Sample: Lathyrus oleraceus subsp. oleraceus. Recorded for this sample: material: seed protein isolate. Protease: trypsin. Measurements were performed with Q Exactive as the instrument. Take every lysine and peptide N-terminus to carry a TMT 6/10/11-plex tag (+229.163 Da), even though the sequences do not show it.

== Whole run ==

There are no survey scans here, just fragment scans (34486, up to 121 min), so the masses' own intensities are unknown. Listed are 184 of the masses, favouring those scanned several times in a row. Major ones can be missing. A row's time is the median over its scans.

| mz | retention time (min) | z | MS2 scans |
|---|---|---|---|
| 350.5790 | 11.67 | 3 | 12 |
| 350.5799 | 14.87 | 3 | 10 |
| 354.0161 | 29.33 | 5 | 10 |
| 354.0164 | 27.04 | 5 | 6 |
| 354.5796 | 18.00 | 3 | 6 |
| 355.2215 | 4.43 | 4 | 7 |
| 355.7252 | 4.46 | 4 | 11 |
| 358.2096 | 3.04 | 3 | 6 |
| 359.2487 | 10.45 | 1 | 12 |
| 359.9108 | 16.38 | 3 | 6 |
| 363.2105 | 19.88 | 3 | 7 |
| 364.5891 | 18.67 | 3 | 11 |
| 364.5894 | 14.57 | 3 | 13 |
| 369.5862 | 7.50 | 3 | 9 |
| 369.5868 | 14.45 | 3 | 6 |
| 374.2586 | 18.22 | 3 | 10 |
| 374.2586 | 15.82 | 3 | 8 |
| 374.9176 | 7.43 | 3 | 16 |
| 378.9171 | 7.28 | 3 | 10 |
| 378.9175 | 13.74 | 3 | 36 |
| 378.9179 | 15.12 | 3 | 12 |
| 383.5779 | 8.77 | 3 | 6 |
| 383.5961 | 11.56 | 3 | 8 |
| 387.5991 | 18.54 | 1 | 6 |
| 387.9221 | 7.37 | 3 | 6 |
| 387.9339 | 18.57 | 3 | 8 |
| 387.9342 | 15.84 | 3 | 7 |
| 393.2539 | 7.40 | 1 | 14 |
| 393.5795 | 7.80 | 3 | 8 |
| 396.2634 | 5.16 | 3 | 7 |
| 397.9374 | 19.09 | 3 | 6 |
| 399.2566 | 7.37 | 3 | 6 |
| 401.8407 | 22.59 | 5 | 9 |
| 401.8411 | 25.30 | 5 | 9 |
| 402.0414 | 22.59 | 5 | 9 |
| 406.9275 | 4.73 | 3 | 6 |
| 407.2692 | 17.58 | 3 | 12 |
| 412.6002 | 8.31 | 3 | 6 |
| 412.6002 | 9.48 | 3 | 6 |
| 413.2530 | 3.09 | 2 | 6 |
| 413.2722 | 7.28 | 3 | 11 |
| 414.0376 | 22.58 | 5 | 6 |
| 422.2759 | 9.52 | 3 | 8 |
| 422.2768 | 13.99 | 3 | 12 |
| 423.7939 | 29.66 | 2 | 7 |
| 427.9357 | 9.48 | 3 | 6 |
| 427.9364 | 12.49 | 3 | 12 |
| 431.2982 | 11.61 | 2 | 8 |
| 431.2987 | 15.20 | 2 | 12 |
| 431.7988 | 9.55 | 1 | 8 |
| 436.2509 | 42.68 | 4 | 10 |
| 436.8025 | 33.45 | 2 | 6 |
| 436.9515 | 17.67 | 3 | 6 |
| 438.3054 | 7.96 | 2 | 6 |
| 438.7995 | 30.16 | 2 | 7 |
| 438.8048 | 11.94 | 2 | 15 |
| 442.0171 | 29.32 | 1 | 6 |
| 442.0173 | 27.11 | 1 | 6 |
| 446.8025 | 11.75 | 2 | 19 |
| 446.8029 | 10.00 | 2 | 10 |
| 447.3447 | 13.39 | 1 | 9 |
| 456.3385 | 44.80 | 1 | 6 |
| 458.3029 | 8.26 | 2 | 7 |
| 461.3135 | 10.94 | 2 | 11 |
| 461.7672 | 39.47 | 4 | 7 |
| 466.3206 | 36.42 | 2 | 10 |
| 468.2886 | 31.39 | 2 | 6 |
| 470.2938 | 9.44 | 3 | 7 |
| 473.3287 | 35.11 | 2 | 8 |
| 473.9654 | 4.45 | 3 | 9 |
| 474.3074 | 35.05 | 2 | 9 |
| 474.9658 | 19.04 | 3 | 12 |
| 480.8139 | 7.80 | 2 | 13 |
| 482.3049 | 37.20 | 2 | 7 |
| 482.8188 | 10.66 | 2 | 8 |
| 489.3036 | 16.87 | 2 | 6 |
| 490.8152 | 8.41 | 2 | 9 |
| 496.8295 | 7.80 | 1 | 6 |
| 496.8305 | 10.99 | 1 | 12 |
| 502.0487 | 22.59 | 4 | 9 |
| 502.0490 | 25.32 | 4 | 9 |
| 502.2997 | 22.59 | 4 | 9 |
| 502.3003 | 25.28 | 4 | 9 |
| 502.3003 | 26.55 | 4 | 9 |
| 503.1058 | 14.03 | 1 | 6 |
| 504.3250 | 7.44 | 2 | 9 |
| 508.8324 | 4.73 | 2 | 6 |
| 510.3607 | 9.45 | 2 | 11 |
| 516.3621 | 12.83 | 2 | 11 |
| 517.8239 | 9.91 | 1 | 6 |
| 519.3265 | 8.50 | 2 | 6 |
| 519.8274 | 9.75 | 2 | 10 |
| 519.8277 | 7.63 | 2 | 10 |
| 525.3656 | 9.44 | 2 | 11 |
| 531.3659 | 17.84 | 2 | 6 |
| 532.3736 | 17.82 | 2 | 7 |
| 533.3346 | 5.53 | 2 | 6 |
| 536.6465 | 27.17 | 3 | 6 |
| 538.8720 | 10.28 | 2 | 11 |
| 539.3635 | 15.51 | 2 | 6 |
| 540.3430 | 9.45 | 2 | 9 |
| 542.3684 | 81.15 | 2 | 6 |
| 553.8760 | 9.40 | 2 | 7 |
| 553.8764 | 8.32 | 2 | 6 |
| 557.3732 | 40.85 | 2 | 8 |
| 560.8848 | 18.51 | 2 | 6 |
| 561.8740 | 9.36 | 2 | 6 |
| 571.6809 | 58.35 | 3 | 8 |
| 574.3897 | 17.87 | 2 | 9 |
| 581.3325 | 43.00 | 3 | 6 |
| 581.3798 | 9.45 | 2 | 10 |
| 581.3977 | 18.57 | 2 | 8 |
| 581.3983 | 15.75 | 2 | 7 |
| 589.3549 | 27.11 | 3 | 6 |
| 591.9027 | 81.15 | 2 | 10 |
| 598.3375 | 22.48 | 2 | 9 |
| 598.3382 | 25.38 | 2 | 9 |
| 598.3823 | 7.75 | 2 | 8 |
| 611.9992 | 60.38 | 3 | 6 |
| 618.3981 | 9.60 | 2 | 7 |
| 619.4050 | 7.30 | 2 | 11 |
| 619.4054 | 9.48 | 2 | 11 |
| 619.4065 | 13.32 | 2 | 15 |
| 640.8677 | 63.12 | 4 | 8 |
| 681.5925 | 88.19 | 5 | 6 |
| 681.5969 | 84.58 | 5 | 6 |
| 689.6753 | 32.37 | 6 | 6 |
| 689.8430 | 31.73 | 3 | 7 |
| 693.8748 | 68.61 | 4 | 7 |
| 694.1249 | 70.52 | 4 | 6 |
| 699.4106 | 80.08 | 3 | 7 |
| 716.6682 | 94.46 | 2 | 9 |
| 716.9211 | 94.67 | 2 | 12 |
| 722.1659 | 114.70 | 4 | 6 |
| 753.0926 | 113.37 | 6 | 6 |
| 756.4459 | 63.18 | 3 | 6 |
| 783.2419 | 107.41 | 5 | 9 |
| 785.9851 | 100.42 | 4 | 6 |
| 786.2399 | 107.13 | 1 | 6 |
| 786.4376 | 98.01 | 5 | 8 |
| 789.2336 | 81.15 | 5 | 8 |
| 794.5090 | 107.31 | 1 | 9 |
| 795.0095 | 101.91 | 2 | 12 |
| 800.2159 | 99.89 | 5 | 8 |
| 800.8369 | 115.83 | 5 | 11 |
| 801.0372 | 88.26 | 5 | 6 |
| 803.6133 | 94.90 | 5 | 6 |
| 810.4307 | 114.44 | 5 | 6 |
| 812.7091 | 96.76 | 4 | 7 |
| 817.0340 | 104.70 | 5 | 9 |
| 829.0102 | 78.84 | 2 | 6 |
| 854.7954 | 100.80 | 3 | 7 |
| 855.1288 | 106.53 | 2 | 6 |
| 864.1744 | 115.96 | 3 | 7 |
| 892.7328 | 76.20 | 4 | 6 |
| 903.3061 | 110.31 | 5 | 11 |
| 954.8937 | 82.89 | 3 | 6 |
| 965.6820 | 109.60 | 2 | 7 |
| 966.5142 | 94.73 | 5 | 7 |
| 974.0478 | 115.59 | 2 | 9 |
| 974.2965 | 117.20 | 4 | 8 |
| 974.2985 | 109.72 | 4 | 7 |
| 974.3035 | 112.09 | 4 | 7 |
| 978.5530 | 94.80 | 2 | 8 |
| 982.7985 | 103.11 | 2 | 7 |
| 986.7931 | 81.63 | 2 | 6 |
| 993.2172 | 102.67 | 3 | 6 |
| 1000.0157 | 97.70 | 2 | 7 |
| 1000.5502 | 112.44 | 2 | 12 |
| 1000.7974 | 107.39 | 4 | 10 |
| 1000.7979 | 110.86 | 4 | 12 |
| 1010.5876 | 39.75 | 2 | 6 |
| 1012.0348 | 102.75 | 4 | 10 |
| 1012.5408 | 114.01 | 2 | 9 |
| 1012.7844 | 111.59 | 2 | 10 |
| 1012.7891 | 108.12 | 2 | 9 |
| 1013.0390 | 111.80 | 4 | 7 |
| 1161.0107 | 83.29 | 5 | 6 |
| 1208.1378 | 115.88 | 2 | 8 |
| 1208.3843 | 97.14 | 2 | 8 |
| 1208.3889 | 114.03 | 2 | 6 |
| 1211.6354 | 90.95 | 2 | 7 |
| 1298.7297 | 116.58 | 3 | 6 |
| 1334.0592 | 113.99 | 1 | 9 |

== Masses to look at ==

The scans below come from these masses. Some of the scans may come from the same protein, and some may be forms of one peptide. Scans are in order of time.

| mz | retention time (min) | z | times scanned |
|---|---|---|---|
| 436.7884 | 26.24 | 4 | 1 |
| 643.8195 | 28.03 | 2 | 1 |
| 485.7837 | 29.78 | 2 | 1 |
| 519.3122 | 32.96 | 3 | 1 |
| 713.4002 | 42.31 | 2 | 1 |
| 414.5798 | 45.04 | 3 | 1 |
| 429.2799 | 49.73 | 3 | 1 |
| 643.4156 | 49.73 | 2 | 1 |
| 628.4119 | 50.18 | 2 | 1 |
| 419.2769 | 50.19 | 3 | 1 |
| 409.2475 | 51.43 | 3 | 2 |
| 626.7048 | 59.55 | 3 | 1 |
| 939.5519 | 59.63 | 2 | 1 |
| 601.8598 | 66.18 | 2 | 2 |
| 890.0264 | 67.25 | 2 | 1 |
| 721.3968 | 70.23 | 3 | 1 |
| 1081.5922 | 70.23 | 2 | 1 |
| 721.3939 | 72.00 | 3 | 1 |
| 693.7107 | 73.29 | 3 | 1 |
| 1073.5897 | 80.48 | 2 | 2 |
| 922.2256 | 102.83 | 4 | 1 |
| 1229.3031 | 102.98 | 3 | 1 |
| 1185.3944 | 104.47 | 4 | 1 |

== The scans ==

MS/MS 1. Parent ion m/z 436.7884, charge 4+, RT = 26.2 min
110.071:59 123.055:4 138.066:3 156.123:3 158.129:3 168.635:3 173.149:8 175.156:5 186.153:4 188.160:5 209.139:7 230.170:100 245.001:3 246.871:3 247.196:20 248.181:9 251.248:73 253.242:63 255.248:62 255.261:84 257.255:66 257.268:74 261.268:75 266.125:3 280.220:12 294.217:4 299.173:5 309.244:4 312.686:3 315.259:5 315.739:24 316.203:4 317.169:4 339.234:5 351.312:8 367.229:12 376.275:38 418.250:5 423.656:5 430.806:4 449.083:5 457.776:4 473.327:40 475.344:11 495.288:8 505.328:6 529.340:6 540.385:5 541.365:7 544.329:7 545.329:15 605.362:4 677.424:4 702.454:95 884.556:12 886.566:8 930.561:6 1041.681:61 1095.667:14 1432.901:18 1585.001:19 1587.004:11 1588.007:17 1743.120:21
Hits:
- KDPNKPK as its M+1 isotope	probable
Peak assignments: 230.170 = whole tag, 702.454 = b2, 1041.681 = y5, 473.327 = y2, 376.275 = y1, 1743.120 = precursor, 294.217 = b1++

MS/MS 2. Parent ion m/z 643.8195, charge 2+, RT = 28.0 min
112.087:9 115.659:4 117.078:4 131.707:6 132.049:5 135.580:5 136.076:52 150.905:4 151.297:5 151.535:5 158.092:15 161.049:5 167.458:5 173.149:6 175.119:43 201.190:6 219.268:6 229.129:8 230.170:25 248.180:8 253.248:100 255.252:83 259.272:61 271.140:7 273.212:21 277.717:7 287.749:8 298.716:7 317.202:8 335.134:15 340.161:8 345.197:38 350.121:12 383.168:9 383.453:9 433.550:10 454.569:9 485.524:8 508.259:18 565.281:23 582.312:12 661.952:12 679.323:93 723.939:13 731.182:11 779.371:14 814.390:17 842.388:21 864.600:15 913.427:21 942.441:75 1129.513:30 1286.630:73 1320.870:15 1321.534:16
Hits:
- DYGNYAQAR	secure
Peak assignments: 679.323 = b4, 942.441 = y8, 1286.630 = precursor, 136.076 = immonium Y, 175.119 = y1, 345.197 = b1, 230.170 = whole tag, 565.281 = b3, 913.427 = b6, 842.388 = b5, 508.259 = b2, 814.390 = a5, 335.134 = internal YGN, 158.092 = y1-NH3, 779.371 = y7, 112.087 = immonium R-NH3, 317.202 = a1, 229.129 = y2-NH3, 271.140 = internal AQA

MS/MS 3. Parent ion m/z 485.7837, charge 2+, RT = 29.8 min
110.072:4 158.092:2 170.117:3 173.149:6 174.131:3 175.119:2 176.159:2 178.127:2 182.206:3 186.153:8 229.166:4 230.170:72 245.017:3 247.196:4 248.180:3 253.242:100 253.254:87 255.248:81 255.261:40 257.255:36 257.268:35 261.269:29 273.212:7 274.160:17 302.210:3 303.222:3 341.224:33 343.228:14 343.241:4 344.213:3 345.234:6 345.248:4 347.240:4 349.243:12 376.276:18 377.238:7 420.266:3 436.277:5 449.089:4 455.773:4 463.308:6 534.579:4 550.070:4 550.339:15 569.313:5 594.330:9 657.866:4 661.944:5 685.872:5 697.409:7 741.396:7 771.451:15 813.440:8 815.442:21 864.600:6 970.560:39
Hits: not identified

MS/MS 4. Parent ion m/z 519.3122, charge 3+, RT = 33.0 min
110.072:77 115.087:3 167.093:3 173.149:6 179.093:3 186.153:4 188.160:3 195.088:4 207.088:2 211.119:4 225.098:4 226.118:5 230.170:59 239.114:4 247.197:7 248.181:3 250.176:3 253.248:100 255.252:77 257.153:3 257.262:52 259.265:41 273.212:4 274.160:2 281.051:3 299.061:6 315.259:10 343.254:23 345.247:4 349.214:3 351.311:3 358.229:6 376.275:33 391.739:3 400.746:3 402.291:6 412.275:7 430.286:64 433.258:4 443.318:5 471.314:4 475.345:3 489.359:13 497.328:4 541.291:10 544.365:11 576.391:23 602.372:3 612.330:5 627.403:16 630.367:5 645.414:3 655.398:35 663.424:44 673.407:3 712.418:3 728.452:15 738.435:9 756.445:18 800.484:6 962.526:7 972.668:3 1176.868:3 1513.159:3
Hits:
- LSPQTHSSLK	secure
Peak assignments: 110.072 = immonium H, 430.286 = b2, 230.170 = whole tag, 663.424 = y4, 655.398 = b4, 376.275 = y1, 343.254 = b1, 576.391 = y3, 756.445 = b5, 627.403 = a4, 728.452 = a5, 489.359 = y2, 315.259 = a1, 738.435 = b5-H2O, 962.526 = b7-H2O, 412.275 = b2-H2O, 800.484 = y5, 402.291 = a2, 226.118 = internal PQ, 225.098 = internal HS, 239.114 = internal TH, 211.119 = internal TH-CO, 391.739 = y5-H2O++, 645.414 = y4-H2O, 400.746 = y5++, 207.088 = internal HS-H2O

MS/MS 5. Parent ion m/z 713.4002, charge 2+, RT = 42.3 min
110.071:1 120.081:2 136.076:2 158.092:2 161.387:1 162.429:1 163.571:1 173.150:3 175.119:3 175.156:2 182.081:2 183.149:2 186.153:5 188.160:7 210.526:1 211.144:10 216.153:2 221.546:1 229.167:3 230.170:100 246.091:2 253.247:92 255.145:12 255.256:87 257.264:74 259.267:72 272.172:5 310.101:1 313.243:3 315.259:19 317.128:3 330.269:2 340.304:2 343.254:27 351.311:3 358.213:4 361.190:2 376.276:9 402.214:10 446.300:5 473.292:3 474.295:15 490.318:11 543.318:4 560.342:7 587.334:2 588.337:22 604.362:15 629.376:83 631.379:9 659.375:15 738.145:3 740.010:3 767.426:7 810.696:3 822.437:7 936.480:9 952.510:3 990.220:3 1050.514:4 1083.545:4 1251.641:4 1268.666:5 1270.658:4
Hits:
- LMNAYNNK	secure
Peak assignments: 230.170 = whole tag, 343.254 = b1, 588.337 = b3, 315.259 = a1, 659.375 = b4, 474.295 = b2, 604.362 = y3, 490.318 = y2, 936.480 = b6, 631.379 = a4, 376.276 = y1, 560.342 = a3, 767.426 = y4, 822.437 = b5, 446.300 = a2, 1050.514 = b7, 1083.545 = y7, 952.510 = y6, 473.292 = y2-NH3, 317.128 = internal MNA, 587.334 = y3-NH3, 136.076 = immonium Y

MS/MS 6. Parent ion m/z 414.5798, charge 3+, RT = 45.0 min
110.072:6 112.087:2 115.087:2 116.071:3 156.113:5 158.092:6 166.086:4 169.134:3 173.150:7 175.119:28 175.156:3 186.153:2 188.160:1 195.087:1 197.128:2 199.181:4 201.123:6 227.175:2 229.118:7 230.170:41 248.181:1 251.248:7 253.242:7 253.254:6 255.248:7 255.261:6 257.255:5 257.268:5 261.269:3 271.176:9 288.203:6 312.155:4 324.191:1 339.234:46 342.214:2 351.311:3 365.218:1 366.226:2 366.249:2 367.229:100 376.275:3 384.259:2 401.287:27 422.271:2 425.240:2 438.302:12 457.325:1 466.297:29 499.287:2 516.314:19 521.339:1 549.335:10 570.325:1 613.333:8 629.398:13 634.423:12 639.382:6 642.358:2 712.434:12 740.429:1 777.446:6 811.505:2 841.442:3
Hits:
- HVM[Oxidation]LDLLR	secure
Peak assignments: 367.229 = b1, 339.234 = a1, 230.170 = whole tag, 466.297 = b2, 175.119 = y1, 401.287 = y3, 516.314 = y4, 629.398 = y5, 712.434 = y6-CH4SO, 438.302 = a2, 549.335 = b3-CH4SO, 271.176 = y2-NH3, 613.333 = b3, 229.118 = internal LD, 158.092 = y1-NH3, 777.446 = b5-CH4SO, 110.072 = immonium H, 288.203 = y2, 201.123 = internal LD-CO, 199.181 = internal LL-CO, 841.442 = b5, 384.259 = y3-NH3, 112.087 = immonium R-NH3, 499.287 = y4-NH3, 227.175 = internal LL, 811.505 = y7-CH4SO

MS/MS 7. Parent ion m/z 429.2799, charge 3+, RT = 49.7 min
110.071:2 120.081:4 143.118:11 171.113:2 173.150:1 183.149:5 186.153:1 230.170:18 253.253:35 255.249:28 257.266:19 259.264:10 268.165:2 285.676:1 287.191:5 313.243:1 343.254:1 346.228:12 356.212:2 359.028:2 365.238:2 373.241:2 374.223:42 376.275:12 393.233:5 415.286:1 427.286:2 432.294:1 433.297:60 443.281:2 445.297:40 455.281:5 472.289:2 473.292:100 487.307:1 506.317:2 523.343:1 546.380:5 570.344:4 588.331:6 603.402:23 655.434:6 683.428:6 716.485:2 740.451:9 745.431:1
Hits:
- GSVPIGIGK	secure
Peak assignments: 473.292 = b3, 433.297 = y2, 374.223 = b2, 445.297 = a3, 603.402 = y4, 230.170 = whole tag, 376.275 = y1, 346.228 = a2, 143.118 = internal IG-CO, 740.451 = b6, 655.434 = a5, 683.428 = b5, 455.281 = b3-H2O, 546.380 = y3, 287.191 = b1, 570.344 = b4, 716.485 = y5, 356.212 = b2-H2O, 171.113 = internal IG, 268.165 = internal PIG, 415.286 = y2-H2O

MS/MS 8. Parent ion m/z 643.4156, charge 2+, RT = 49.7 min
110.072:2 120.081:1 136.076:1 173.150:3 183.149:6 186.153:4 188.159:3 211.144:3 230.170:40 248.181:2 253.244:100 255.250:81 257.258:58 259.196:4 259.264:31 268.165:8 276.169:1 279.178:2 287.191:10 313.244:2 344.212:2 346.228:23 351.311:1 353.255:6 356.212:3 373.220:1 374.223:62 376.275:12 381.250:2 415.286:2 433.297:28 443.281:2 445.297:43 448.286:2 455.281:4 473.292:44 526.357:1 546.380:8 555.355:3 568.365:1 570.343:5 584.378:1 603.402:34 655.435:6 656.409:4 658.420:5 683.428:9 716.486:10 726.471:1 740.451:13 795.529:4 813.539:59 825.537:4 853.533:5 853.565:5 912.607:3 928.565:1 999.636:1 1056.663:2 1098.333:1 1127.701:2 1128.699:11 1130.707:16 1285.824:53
Same neutral mass as scan 7, at another charge and at about the same time. The peaks in common include that scan's b4, b5, b6, y1, y2, y3, y4 and y5.
Hits:
- GSVPIGIGK	secure
Peak assignments: 374.223 = b2, 813.539 = y6, 1285.824 = precursor, 473.292 = b3, 445.297 = a3, 230.170 = whole tag, 603.402 = y4, 433.297 = y2, 346.228 = a2, 740.451 = b6, 376.275 = y1, 287.191 = b1, 716.486 = y5, 683.428 = b5, 546.380 = y3, 268.165 = internal PIG, 183.149 = internal PI-CO, 655.435 = a5, 853.533 = b7, 570.343 = b4, 455.281 = b3-H2O, 825.537 = a7, 259.196 = a1, 912.607 = y7, 211.144 = internal PI, 356.212 = b2-H2O, 415.286 = y2-H2O, 381.250 = internal PIGI, 999.636 = y8

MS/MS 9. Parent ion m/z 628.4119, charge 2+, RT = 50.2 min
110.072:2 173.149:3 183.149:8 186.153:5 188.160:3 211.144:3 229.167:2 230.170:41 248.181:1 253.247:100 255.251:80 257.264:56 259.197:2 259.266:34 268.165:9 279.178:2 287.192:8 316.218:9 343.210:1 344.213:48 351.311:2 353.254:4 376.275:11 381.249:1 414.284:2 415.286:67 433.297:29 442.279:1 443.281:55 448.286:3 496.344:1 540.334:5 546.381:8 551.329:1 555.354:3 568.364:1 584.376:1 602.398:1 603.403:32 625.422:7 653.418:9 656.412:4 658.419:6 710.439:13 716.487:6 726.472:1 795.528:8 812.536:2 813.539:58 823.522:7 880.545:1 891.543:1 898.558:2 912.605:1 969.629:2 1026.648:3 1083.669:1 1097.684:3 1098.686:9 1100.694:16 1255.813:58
Hits:
- GGVPIGIGK	secure
Peak assignments: 415.286 = a3, 813.539 = y6, 1255.813 = precursor, 443.281 = b3, 344.213 = b2, 230.170 = whole tag, 603.403 = y4, 433.297 = y2, 710.439 = b6, 376.275 = y1, 653.418 = b5, 268.165 = internal PIG, 316.218 = a2, 546.381 = y3, 795.528 = a7, 183.149 = internal PI-CO, 287.192 = b1, 625.422 = a5, 823.522 = b7, 716.487 = y5, 540.334 = b4, 211.144 = internal PI, 259.197 = a1, 969.629 = y8, 381.249 = internal PIGI, 912.605 = y7, 880.545 = b8

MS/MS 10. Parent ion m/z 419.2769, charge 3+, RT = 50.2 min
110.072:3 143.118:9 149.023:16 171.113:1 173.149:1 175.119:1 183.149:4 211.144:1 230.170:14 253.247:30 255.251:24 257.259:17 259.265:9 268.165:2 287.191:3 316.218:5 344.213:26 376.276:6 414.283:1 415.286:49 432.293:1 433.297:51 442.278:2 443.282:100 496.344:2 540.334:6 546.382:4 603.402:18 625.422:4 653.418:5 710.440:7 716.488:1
The same neutral mass as scan 9, in a different charge state and at about the same time. The peaks in common include that scan's b4, b5, b6, y1, y2, y3, y4 and y5.
Hits:
- GGVPIGIGK	secure
Peak assignments: 443.282 = b3, 433.297 = y2, 415.286 = a3, 344.213 = b2, 603.402 = y4, 230.170 = whole tag, 143.118 = internal IG-CO, 710.440 = b6, 376.276 = y1, 540.334 = b4, 653.418 = b5, 316.218 = a2, 183.149 = internal PI-CO, 625.422 = a5, 546.382 = y3, 287.191 = b1, 268.165 = internal PIG, 211.144 = internal PI, 716.488 = y5, 171.113 = internal IG

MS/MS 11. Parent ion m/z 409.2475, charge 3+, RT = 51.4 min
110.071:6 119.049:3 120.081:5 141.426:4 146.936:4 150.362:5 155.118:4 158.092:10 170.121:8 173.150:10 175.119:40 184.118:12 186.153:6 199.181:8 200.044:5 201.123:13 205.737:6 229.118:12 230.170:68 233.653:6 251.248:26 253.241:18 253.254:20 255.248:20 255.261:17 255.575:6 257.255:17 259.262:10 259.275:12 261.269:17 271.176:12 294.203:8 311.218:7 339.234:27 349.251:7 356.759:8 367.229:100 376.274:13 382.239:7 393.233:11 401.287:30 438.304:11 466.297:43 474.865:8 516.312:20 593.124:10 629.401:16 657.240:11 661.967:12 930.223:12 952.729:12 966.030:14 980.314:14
Relative to scan 6, the neutral mass is about 16.00 Da lighter. The peaks in common include scan 6's b1, b2, y1, y3, y4 and y5.
Hits:
- HVMLDLLR	secure
Peak assignments: 367.229 = b1, 230.170 = whole tag, 466.297 = b2, 175.119 = y1, 401.287 = y3, 339.234 = a1, 516.312 = y4, 629.401 = y5, 201.123 = internal LD-CO, 229.118 = internal LD, 184.118 = b1++, 271.176 = y2-NH3, 438.304 = a2, 158.092 = y1-NH3, 110.071 = immonium H, 233.653 = b2++

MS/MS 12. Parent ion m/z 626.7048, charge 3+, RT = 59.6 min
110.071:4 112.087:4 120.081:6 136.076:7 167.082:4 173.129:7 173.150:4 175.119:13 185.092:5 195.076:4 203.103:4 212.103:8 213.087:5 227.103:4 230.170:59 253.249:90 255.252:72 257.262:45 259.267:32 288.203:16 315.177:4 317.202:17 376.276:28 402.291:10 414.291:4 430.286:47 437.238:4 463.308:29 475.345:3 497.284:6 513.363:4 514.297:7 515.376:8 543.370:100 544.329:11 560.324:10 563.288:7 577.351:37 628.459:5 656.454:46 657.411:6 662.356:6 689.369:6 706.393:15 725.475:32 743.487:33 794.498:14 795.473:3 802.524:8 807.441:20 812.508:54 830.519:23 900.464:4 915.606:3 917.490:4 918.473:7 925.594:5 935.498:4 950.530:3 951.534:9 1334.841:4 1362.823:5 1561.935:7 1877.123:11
Hits:
- SLLLSSIQTENSK	secure
Peak assignments: 543.370 = b3, 230.170 = whole tag, 812.508 = b6-H2O, 430.286 = b2, 656.454 = b4, 577.351 = y3, 743.487 = b5, 725.475 = b5-H2O, 463.308 = y2, 376.276 = y1, 830.519 = b6, 807.441 = y5, 317.202 = b1, 706.393 = y4, 560.324 = y3-NH3, 402.291 = a2, 515.376 = a3, 802.524 = a6, 918.473 = y6-NH3, 689.369 = y4-NH3, 925.594 = b7-H2O, 628.459 = a4, 917.490 = y6-H2O, 935.498 = y6

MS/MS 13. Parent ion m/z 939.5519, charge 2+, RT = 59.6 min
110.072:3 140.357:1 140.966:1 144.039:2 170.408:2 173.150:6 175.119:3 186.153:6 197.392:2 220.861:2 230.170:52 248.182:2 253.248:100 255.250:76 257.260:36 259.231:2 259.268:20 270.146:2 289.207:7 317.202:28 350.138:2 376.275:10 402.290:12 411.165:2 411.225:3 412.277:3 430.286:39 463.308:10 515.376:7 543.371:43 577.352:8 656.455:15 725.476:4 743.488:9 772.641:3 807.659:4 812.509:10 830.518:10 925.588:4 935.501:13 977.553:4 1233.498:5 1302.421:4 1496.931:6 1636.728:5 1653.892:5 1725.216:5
The same neutral mass as scan 12, in a different charge state and at about the same time. The peaks in common include that scan's b3, b4, b5, b6, y1, y2, y3 and y6.
Hits:
- SLLLSSIQTENSK	secure
Peak assignments: 230.170 = whole tag, 543.371 = b3, 430.286 = b2, 317.202 = b1, 656.455 = b4, 935.501 = y6, 402.290 = a2, 376.275 = y1, 812.509 = b6-H2O, 463.308 = y2, 830.518 = b6, 743.488 = b5, 577.352 = y3, 289.207 = a1, 515.376 = a3, 925.588 = b7-H2O, 725.476 = b5-H2O, 412.277 = b2-H2O

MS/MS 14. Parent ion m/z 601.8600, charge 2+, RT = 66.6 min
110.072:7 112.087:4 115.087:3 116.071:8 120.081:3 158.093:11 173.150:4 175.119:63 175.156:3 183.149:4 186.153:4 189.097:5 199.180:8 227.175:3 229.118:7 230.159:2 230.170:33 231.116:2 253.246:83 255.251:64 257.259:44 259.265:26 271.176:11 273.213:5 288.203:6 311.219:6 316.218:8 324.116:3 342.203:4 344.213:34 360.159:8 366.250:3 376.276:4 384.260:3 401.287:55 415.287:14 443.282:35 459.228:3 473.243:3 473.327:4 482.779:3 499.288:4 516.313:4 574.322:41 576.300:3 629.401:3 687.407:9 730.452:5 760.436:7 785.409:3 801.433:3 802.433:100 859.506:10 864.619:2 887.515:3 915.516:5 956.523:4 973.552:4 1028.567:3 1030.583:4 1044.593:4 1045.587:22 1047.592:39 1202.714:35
Hits:
- NVMLDLLR	secure
Peak assignments: 802.433 = b5, 175.119 = y1, 401.287 = y3, 574.322 = b3, 443.282 = b2, 1202.714 = precursor, 344.213 = b1, 230.170 = whole tag, 415.287 = a2, 158.093 = y1-NH3, 271.176 = y2-NH3, 859.506 = y7, 687.407 = b4, 360.159 = internal MLD, 199.180 = internal LL-CO, 316.218 = a1, 760.436 = y6, 229.118 = internal LD, 288.203 = y2, 915.516 = b6, 112.087 = immonium R-NH3, 499.288 = y4-NH3, 516.313 = y4, 342.203 = internal LDL, 227.175 = internal LL, 785.409 = b5-NH3, 473.243 = internal MLDL, 459.228 = internal VMLD, 384.260 = y3-NH3, 629.401 = y5, 231.116 = internal VM

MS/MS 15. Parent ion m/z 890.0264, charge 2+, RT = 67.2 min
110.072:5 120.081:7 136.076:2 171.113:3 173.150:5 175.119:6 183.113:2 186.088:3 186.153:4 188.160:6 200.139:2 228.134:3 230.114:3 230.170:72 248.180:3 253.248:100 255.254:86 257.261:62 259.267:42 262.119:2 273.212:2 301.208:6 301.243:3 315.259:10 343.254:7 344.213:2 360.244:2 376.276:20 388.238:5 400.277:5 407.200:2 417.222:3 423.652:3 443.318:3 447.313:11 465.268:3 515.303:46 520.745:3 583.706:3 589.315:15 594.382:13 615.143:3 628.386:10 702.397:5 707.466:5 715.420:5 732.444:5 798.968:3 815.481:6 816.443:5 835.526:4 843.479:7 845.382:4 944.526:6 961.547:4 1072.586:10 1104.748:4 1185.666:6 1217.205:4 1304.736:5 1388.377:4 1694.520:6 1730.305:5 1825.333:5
Hits:
- LGDLSQTQIFAK	secure
Peak assignments: 230.170 = whole tag, 515.303 = b3, 376.276 = y1, 594.382 = y3, 447.313 = y2, 1072.586 = b8, 315.259 = a1, 628.386 = b4, 120.081 = immonium F, 343.254 = b1, 843.479 = b6, 815.481 = a6, 944.526 = b7, 1185.666 = b9, 707.466 = y4, 715.420 = b5, 400.277 = b2, 835.526 = y5

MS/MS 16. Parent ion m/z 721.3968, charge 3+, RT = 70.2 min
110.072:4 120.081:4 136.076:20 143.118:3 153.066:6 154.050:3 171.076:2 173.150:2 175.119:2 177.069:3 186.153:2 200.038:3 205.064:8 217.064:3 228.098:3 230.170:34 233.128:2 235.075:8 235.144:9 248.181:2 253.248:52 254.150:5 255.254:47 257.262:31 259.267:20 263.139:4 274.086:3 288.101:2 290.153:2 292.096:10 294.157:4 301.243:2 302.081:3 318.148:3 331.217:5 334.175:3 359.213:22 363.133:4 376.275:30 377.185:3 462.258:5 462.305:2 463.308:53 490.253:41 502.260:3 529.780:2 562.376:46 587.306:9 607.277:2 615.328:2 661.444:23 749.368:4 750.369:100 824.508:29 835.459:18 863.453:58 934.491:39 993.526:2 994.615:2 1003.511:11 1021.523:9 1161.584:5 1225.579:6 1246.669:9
Hits:
- EMPYIASM[Oxidation]GIYVVSK	secure
Peak assignments: 750.369 = b4, 863.453 = b5, 463.308 = y2, 562.376 = y3, 490.253 = b2, 934.491 = b6, 230.170 = whole tag, 376.275 = y1, 824.508 = y5, 661.444 = y4, 359.213 = b1, 136.076 = immonium Y, 835.459 = a5, 1003.511 = b7-H2O, 292.096 = internal SM[Oxidation]G, 235.144 = internal YV-CO, 587.306 = b3, 1021.523 = b7, 235.075 = internal SM[Oxidation], 205.064 = internal M[Oxidation]G, 1225.579 = b9, 462.258 = a2, 1161.584 = b9-CH4SO, 331.217 = a1, 363.133 = internal ASM[Oxidation]G, 263.139 = internal YV, 177.069 = internal M[Oxidation]G-CO, 274.086 = internal SM[Oxidation]G-H2O, 318.148 = internal M[Oxidation]GI, 334.175 = internal GIY, 217.064 = internal SM[Oxidation]-H2O, 993.526 = a7, 994.615 = y7

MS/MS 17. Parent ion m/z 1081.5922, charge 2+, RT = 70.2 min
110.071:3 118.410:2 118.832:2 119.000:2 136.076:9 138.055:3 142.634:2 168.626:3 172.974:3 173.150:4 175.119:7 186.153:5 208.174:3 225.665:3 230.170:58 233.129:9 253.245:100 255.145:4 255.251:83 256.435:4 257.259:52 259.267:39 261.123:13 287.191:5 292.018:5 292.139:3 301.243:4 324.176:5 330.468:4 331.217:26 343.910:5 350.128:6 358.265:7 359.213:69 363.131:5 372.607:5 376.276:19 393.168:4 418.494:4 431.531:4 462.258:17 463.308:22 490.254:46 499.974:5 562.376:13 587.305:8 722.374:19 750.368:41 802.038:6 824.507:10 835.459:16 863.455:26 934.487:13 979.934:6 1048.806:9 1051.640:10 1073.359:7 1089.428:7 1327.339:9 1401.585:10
Same neutral mass as scan 16, at another charge and at about the same time. Recurring here: scan 16's b3, b4, b5, b6, y1, y2, y3 and y5.
Hits:
- EMPYIASM[Oxidation]GIYVVSK	secure
Peak assignments: 359.213 = b1, 230.170 = whole tag, 490.254 = b2, 750.368 = b4, 331.217 = a1, 863.455 = b5, 463.308 = y2, 376.276 = y1, 722.374 = a4, 462.258 = a2, 835.459 = a5, 934.487 = b6, 562.376 = y3, 824.507 = y5, 136.076 = immonium Y, 587.305 = b3, 358.265 = y1-H2O, 363.131 = internal ASM[Oxidation]G

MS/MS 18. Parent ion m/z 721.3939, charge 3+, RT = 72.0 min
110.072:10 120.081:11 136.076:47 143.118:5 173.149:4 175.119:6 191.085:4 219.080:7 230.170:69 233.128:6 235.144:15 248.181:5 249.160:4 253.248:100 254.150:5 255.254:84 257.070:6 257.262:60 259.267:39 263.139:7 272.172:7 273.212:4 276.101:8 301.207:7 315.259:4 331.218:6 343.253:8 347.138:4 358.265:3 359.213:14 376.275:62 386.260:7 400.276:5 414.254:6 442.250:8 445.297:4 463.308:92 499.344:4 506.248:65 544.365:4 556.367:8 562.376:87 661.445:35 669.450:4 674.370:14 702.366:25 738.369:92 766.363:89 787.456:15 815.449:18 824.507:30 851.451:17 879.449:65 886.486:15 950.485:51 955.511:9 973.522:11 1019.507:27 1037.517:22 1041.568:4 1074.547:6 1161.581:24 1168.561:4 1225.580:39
Same precursor as scan 16, but 2 min later. A modification may sit on another residue here, which would move the fragments between the two sites. Shared peaks include scan 16's b1, b9, y1, y2, y3, y4 and y5.
Hits:
- EM[Oxidation]PYIASMGIYVVSK	secure
Peak assignments: 463.308 = y2, 738.369 = a4, 766.363 = b4, 562.376 = y3, 230.170 = whole tag, 879.449 = b5, 506.248 = b2, 376.275 = y1, 950.485 = b6, 136.076 = immonium Y, 1225.580 = b9, 661.445 = y4, 824.507 = y5, 1019.507 = b7-H2O, 702.366 = b4-CH4SO, 1161.581 = b9-CH4SO, 1037.517 = b7, 815.449 = b5-CH4SO, 851.451 = a5, 235.144 = internal YV-CO, 886.486 = b6-CH4SO, 359.213 = b1, 973.522 = b7-CH4SO, 442.250 = b2-CH4SO, 276.101 = internal SMG, 219.080 = internal SM, 263.139 = internal YV, 331.218 = a1, 544.365 = y3-H2O, 445.297 = y2-H2O, 347.138 = internal ASMG, 191.085 = internal SM-CO, 1168.561 = b8, 358.265 = y1-H2O

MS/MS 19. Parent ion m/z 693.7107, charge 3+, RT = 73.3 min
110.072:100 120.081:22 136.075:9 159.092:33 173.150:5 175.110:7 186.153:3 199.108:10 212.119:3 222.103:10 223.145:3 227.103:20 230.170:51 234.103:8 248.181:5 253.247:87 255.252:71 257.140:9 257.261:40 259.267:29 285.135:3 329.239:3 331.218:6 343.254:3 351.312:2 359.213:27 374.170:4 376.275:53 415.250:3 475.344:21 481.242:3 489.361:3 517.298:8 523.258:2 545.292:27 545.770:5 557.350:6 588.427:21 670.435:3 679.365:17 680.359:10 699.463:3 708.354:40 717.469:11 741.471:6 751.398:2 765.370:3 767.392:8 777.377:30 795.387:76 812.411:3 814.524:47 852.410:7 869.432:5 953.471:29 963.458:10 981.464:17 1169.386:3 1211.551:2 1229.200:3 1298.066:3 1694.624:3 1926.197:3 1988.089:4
Hits:
- EWYSWHFPELVK	secure
Peak assignments: 110.072 = immonium H, 795.387 = b4, 376.275 = y1, 230.170 = whole tag, 814.524 = y5, 708.354 = b3, 159.092 = immonium W, 777.377 = b4-H2O, 953.471 = a5, 545.292 = b2, 359.213 = b1, 120.081 = immonium F, 475.344 = y2, 588.427 = y3, 227.103 = internal PE, 981.464 = b5, 717.469 = y4, 680.359 = a3, 963.458 = b5-H2O, 199.108 = internal PE-CO, 136.075 = immonium Y, 257.140 = internal HF-CO, 517.298 = a2, 767.392 = a4, 331.218 = a1, 374.170 = internal FPE, 285.135 = internal HF, 699.463 = y4-H2O

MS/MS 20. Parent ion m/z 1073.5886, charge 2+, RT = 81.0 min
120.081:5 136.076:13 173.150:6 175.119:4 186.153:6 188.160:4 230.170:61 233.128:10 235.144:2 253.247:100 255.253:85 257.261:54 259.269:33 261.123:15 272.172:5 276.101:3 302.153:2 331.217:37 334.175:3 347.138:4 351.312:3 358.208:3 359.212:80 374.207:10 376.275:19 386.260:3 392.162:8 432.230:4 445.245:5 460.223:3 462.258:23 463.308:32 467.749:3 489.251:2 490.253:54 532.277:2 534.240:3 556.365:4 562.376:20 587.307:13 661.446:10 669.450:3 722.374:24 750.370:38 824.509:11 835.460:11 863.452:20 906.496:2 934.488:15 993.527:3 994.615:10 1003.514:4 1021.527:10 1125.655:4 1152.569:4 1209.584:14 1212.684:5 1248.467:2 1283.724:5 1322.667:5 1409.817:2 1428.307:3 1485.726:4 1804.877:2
Relative to scan 18, this peptide measures about 16.00 Da lighter. The peaks in common include that scan's b1, y1, y2, y3, y4 and y5. Moved by the same mass: that scan's b2 to 490.253, b4 to 750.370, b5 to 863.452, b6 to 934.488, b7 to 1021.527.
Hits:
- EMPYIASMGIYVVSK	secure
Peak assignments: 359.212 = b1, 230.170 = whole tag, 490.253 = b2, 750.370 = b4, 331.217 = a1, 463.308 = y2, 722.374 = a4, 462.258 = a2, 863.452 = b5, 562.376 = y3, 376.275 = y1, 261.123 = internal PY, 934.488 = b6, 1209.584 = b9, 587.307 = b3, 136.076 = immonium Y, 824.509 = y5, 835.460 = a5, 994.615 = y7, 1021.527 = b7, 661.446 = y4, 233.128 = internal PY-CO, 374.207 = internal PYI, 392.162 = internal MPY, 1283.724 = y10, 1322.667 = b10, 1212.684 = y9, 445.245 = internal PYIA, 1485.726 = b11, 347.138 = internal ASMG, 1003.514 = b7-H2O, 1152.569 = b8, 1125.655 = y8, 334.175 = internal GIY, 993.527 = a7, 276.101 = internal SMG, 532.277 = internal PYIAS, 906.496 = a6, 302.153 = internal MGI

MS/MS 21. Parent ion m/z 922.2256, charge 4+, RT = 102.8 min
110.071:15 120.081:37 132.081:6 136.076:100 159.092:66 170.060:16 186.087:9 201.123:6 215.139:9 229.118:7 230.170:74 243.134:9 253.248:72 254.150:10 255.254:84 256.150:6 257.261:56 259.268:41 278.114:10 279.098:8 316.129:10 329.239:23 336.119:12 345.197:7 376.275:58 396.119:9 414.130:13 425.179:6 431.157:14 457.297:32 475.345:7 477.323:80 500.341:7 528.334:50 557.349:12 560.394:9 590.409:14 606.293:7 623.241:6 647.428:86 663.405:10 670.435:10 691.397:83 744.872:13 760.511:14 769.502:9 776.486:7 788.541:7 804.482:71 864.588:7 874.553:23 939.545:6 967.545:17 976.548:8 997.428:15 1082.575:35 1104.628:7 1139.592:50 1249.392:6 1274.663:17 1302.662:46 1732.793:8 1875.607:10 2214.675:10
Hits:
- VQAYLYDGYWEDIGTIEAFYNANLGITK	secure
Peak assignments: 136.076 = immonium Y, 647.428 = y4, 691.397 = b4, 477.323 = y2, 230.170 = whole tag, 804.482 = b5, 159.092 = immonium W, 376.275 = y1, 528.334 = b3, 1139.592 = b8, 1302.662 = b9, 120.081 = immonium F, 1082.575 = b7, 457.297 = b2, 329.239 = b1, 874.553 = y6, 1274.663 = a9, 967.545 = b6, 590.409 = y3, 760.511 = y5, 431.157 = internal WED, 336.119 = internal YDG, 663.405 = a4, 278.114 = internal YN, 316.129 = internal WE, 215.139 = internal TI, 243.134 = internal IE, 186.087 = internal NA, 1732.793 = b12, 279.098 = internal YD, 500.341 = a3, 229.118 = internal DI, 776.486 = a5, 201.123 = internal DI-CO, 939.545 = a6, 425.179 = internal FYN

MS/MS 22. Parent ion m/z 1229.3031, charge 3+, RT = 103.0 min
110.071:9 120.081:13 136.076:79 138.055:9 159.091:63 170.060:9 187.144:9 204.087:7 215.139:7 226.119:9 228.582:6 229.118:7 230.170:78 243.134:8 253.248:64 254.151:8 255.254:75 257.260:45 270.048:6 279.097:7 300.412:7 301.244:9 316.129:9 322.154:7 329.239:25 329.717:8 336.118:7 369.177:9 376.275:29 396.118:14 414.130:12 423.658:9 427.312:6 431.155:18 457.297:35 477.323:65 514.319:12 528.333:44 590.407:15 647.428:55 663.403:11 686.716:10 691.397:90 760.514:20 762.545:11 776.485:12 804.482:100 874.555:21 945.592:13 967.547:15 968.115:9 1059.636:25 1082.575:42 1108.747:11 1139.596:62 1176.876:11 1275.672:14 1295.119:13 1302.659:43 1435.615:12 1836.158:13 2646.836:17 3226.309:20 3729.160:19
Same neutral mass as scan 21, at another charge and at about the same time. Shared peaks include that scan's b8, b9, y1, y2, y3, y4, y5 and y6.
Hits:
- VQAYLYDGYWEDIGTIEAFYNANLGITK	secure
Peak assignments: 804.482 = b5, 691.397 = b4, 136.076 = immonium Y, 230.170 = whole tag, 477.323 = y2, 159.091 = immonium W, 1139.596 = b8, 647.428 = y4, 528.333 = b3, 1302.659 = b9, 1082.575 = b7, 457.297 = b2, 376.275 = y1, 329.239 = b1, 1059.636 = y8, 874.555 = y6, 760.514 = y5, 431.155 = internal WED, 967.547 = b6, 590.407 = y3, 120.081 = immonium F, 945.592 = y7, 776.485 = a5, 663.403 = a4, 187.144 = internal TI-CO, 316.129 = internal WE, 301.244 = a1, 243.134 = internal IE, 229.118 = internal DI, 336.118 = internal YDG, 215.139 = internal TI, 279.097 = internal YD

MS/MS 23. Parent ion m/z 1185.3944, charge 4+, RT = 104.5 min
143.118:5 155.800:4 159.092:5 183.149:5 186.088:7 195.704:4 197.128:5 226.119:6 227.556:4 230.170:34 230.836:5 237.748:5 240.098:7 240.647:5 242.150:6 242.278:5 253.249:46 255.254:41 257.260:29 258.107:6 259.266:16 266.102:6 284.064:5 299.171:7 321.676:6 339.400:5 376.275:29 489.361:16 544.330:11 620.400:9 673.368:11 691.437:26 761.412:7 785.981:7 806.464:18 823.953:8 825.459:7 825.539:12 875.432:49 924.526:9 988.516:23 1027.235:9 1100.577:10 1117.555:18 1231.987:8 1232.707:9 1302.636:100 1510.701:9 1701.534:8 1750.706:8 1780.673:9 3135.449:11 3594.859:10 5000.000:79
Hits:
- SQVESDLEQGIAGAVPIPSDDAGKNEVISAIVANVDAMIK	probable
Peak assignments: 1302.636 = b10, 875.432 = b6, 230.170 = whole tag, 376.275 = y1, 691.437 = y4, 988.516 = b7, 1117.555 = b8, 806.464 = y5, 489.361 = y2, 544.330 = b3, 673.368 = b4, 620.400 = y3, 299.171 = internal QGI, 242.150 = internal GIA

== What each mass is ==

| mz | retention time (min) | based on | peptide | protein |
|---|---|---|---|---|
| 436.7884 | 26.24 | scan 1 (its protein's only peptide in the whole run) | KDPNKPK as its M+1 isotope | HMG box domain-containing protein (A0A9D4Y281) (rests on one peptide) |
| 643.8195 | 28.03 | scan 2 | DYGNYAQAR | Oleosin (A0A9D4WKG4) |
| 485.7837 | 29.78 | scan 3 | not assigned | - |
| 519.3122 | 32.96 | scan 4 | LSPQTHSSLK | Uncharacterized protein (A0A9D4VKG7) |
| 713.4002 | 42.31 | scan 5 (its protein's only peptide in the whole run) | LMNAYNNK | HMG box domain-containing protein (A0A9D4Y281) (rests on one peptide) |
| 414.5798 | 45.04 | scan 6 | HVM[Oxidation]LDLLR | Glucose-1-phosphate adenylyltransferase (A0A9D5AFT4) |
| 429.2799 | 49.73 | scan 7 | GSVPIGIGK | a variant or close relative of Glucose-1-phosphate adenylyltransferase (A0A9D5AFT4) |
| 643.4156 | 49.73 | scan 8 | GSVPIGIGK | a variant or close relative of Glucose-1-phosphate adenylyltransferase (A0A9D5AFT4) |
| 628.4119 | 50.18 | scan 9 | GGVPIGIGK | Glucose-1-phosphate adenylyltransferase (A0A9D5AFT4) |
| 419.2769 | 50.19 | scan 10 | GGVPIGIGK | Glucose-1-phosphate adenylyltransferase (A0A9D5AFT4) |
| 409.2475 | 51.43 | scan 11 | HVMLDLLR | Glucose-1-phosphate adenylyltransferase (A0A9D5AFT4) |
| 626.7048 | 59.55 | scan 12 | SLLLSSIQTENSK | Uncharacterized protein (A0A9D4VKG7) |
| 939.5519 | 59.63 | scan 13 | SLLLSSIQTENSK | Uncharacterized protein (A0A9D4VKG7) |
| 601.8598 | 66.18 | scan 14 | NVMLDLLR | a variant or close relative of Glucose-1-phosphate adenylyltransferase (A0A9D5AFT4) |
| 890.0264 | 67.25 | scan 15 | LGDLSQTQIFAK | Pyruvate kinase (A0A9D4W506) |
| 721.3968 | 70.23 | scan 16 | EMPYIASM[Oxidation]GIYVVSK | Glucose-1-phosphate adenylyltransferase (A0A9D5AFT4) |
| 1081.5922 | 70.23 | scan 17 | EMPYIASM[Oxidation]GIYVVSK | Glucose-1-phosphate adenylyltransferase (A0A9D5AFT4) |
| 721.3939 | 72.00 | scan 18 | EM[Oxidation]PYIASMGIYVVSK | Glucose-1-phosphate adenylyltransferase (A0A9D5AFT4) |
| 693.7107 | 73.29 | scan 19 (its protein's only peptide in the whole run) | EWYSWHFPELVK | Nucleolar protein 56 (A0A9D5AQ24) (rests on one peptide) |
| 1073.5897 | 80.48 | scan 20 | EMPYIASMGIYVVSK | Glucose-1-phosphate adenylyltransferase (A0A9D5AFT4) |
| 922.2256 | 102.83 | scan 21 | VQAYLYDGYWEDIGTIEAFYNANLGITK | Glucose-1-phosphate adenylyltransferase (A0A9D5AFT4) |
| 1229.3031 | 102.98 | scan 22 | VQAYLYDGYWEDIGTIEAFYNANLGITK | Glucose-1-phosphate adenylyltransferase (A0A9D5AFT4) |
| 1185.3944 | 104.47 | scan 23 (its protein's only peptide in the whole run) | SQVESDLEQGIAGAVPIPSDDAGKNEVISAIVANVDAMIK | Class II aldolase/adducin N-terminal domain-containing protein (A0A9D4X1G3) (rests on one peptide) |

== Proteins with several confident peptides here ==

- Scans 1 and 5: 2 peptides of HMG box domain-containing protein (KIW84_034208, A0A9D4Y281). These scans cover residues 46-52 and 115-122 of its 171 residues.
- Scans 4, 12 and 13: 2 peptides of Uncharacterized protein (KIW84_071839, A0A9D4VKG7). These scans cover residues 96-118 of its 1117 residues.
- Scans 6, 7, 8, 9, 10, 11, 14, 16, 17, 18, 20, 21 and 22: 6 peptides of Glucose-1-phosphate adenylyltransferase (KIW84_053106, A0A9D5AFT4) or of its close relatives.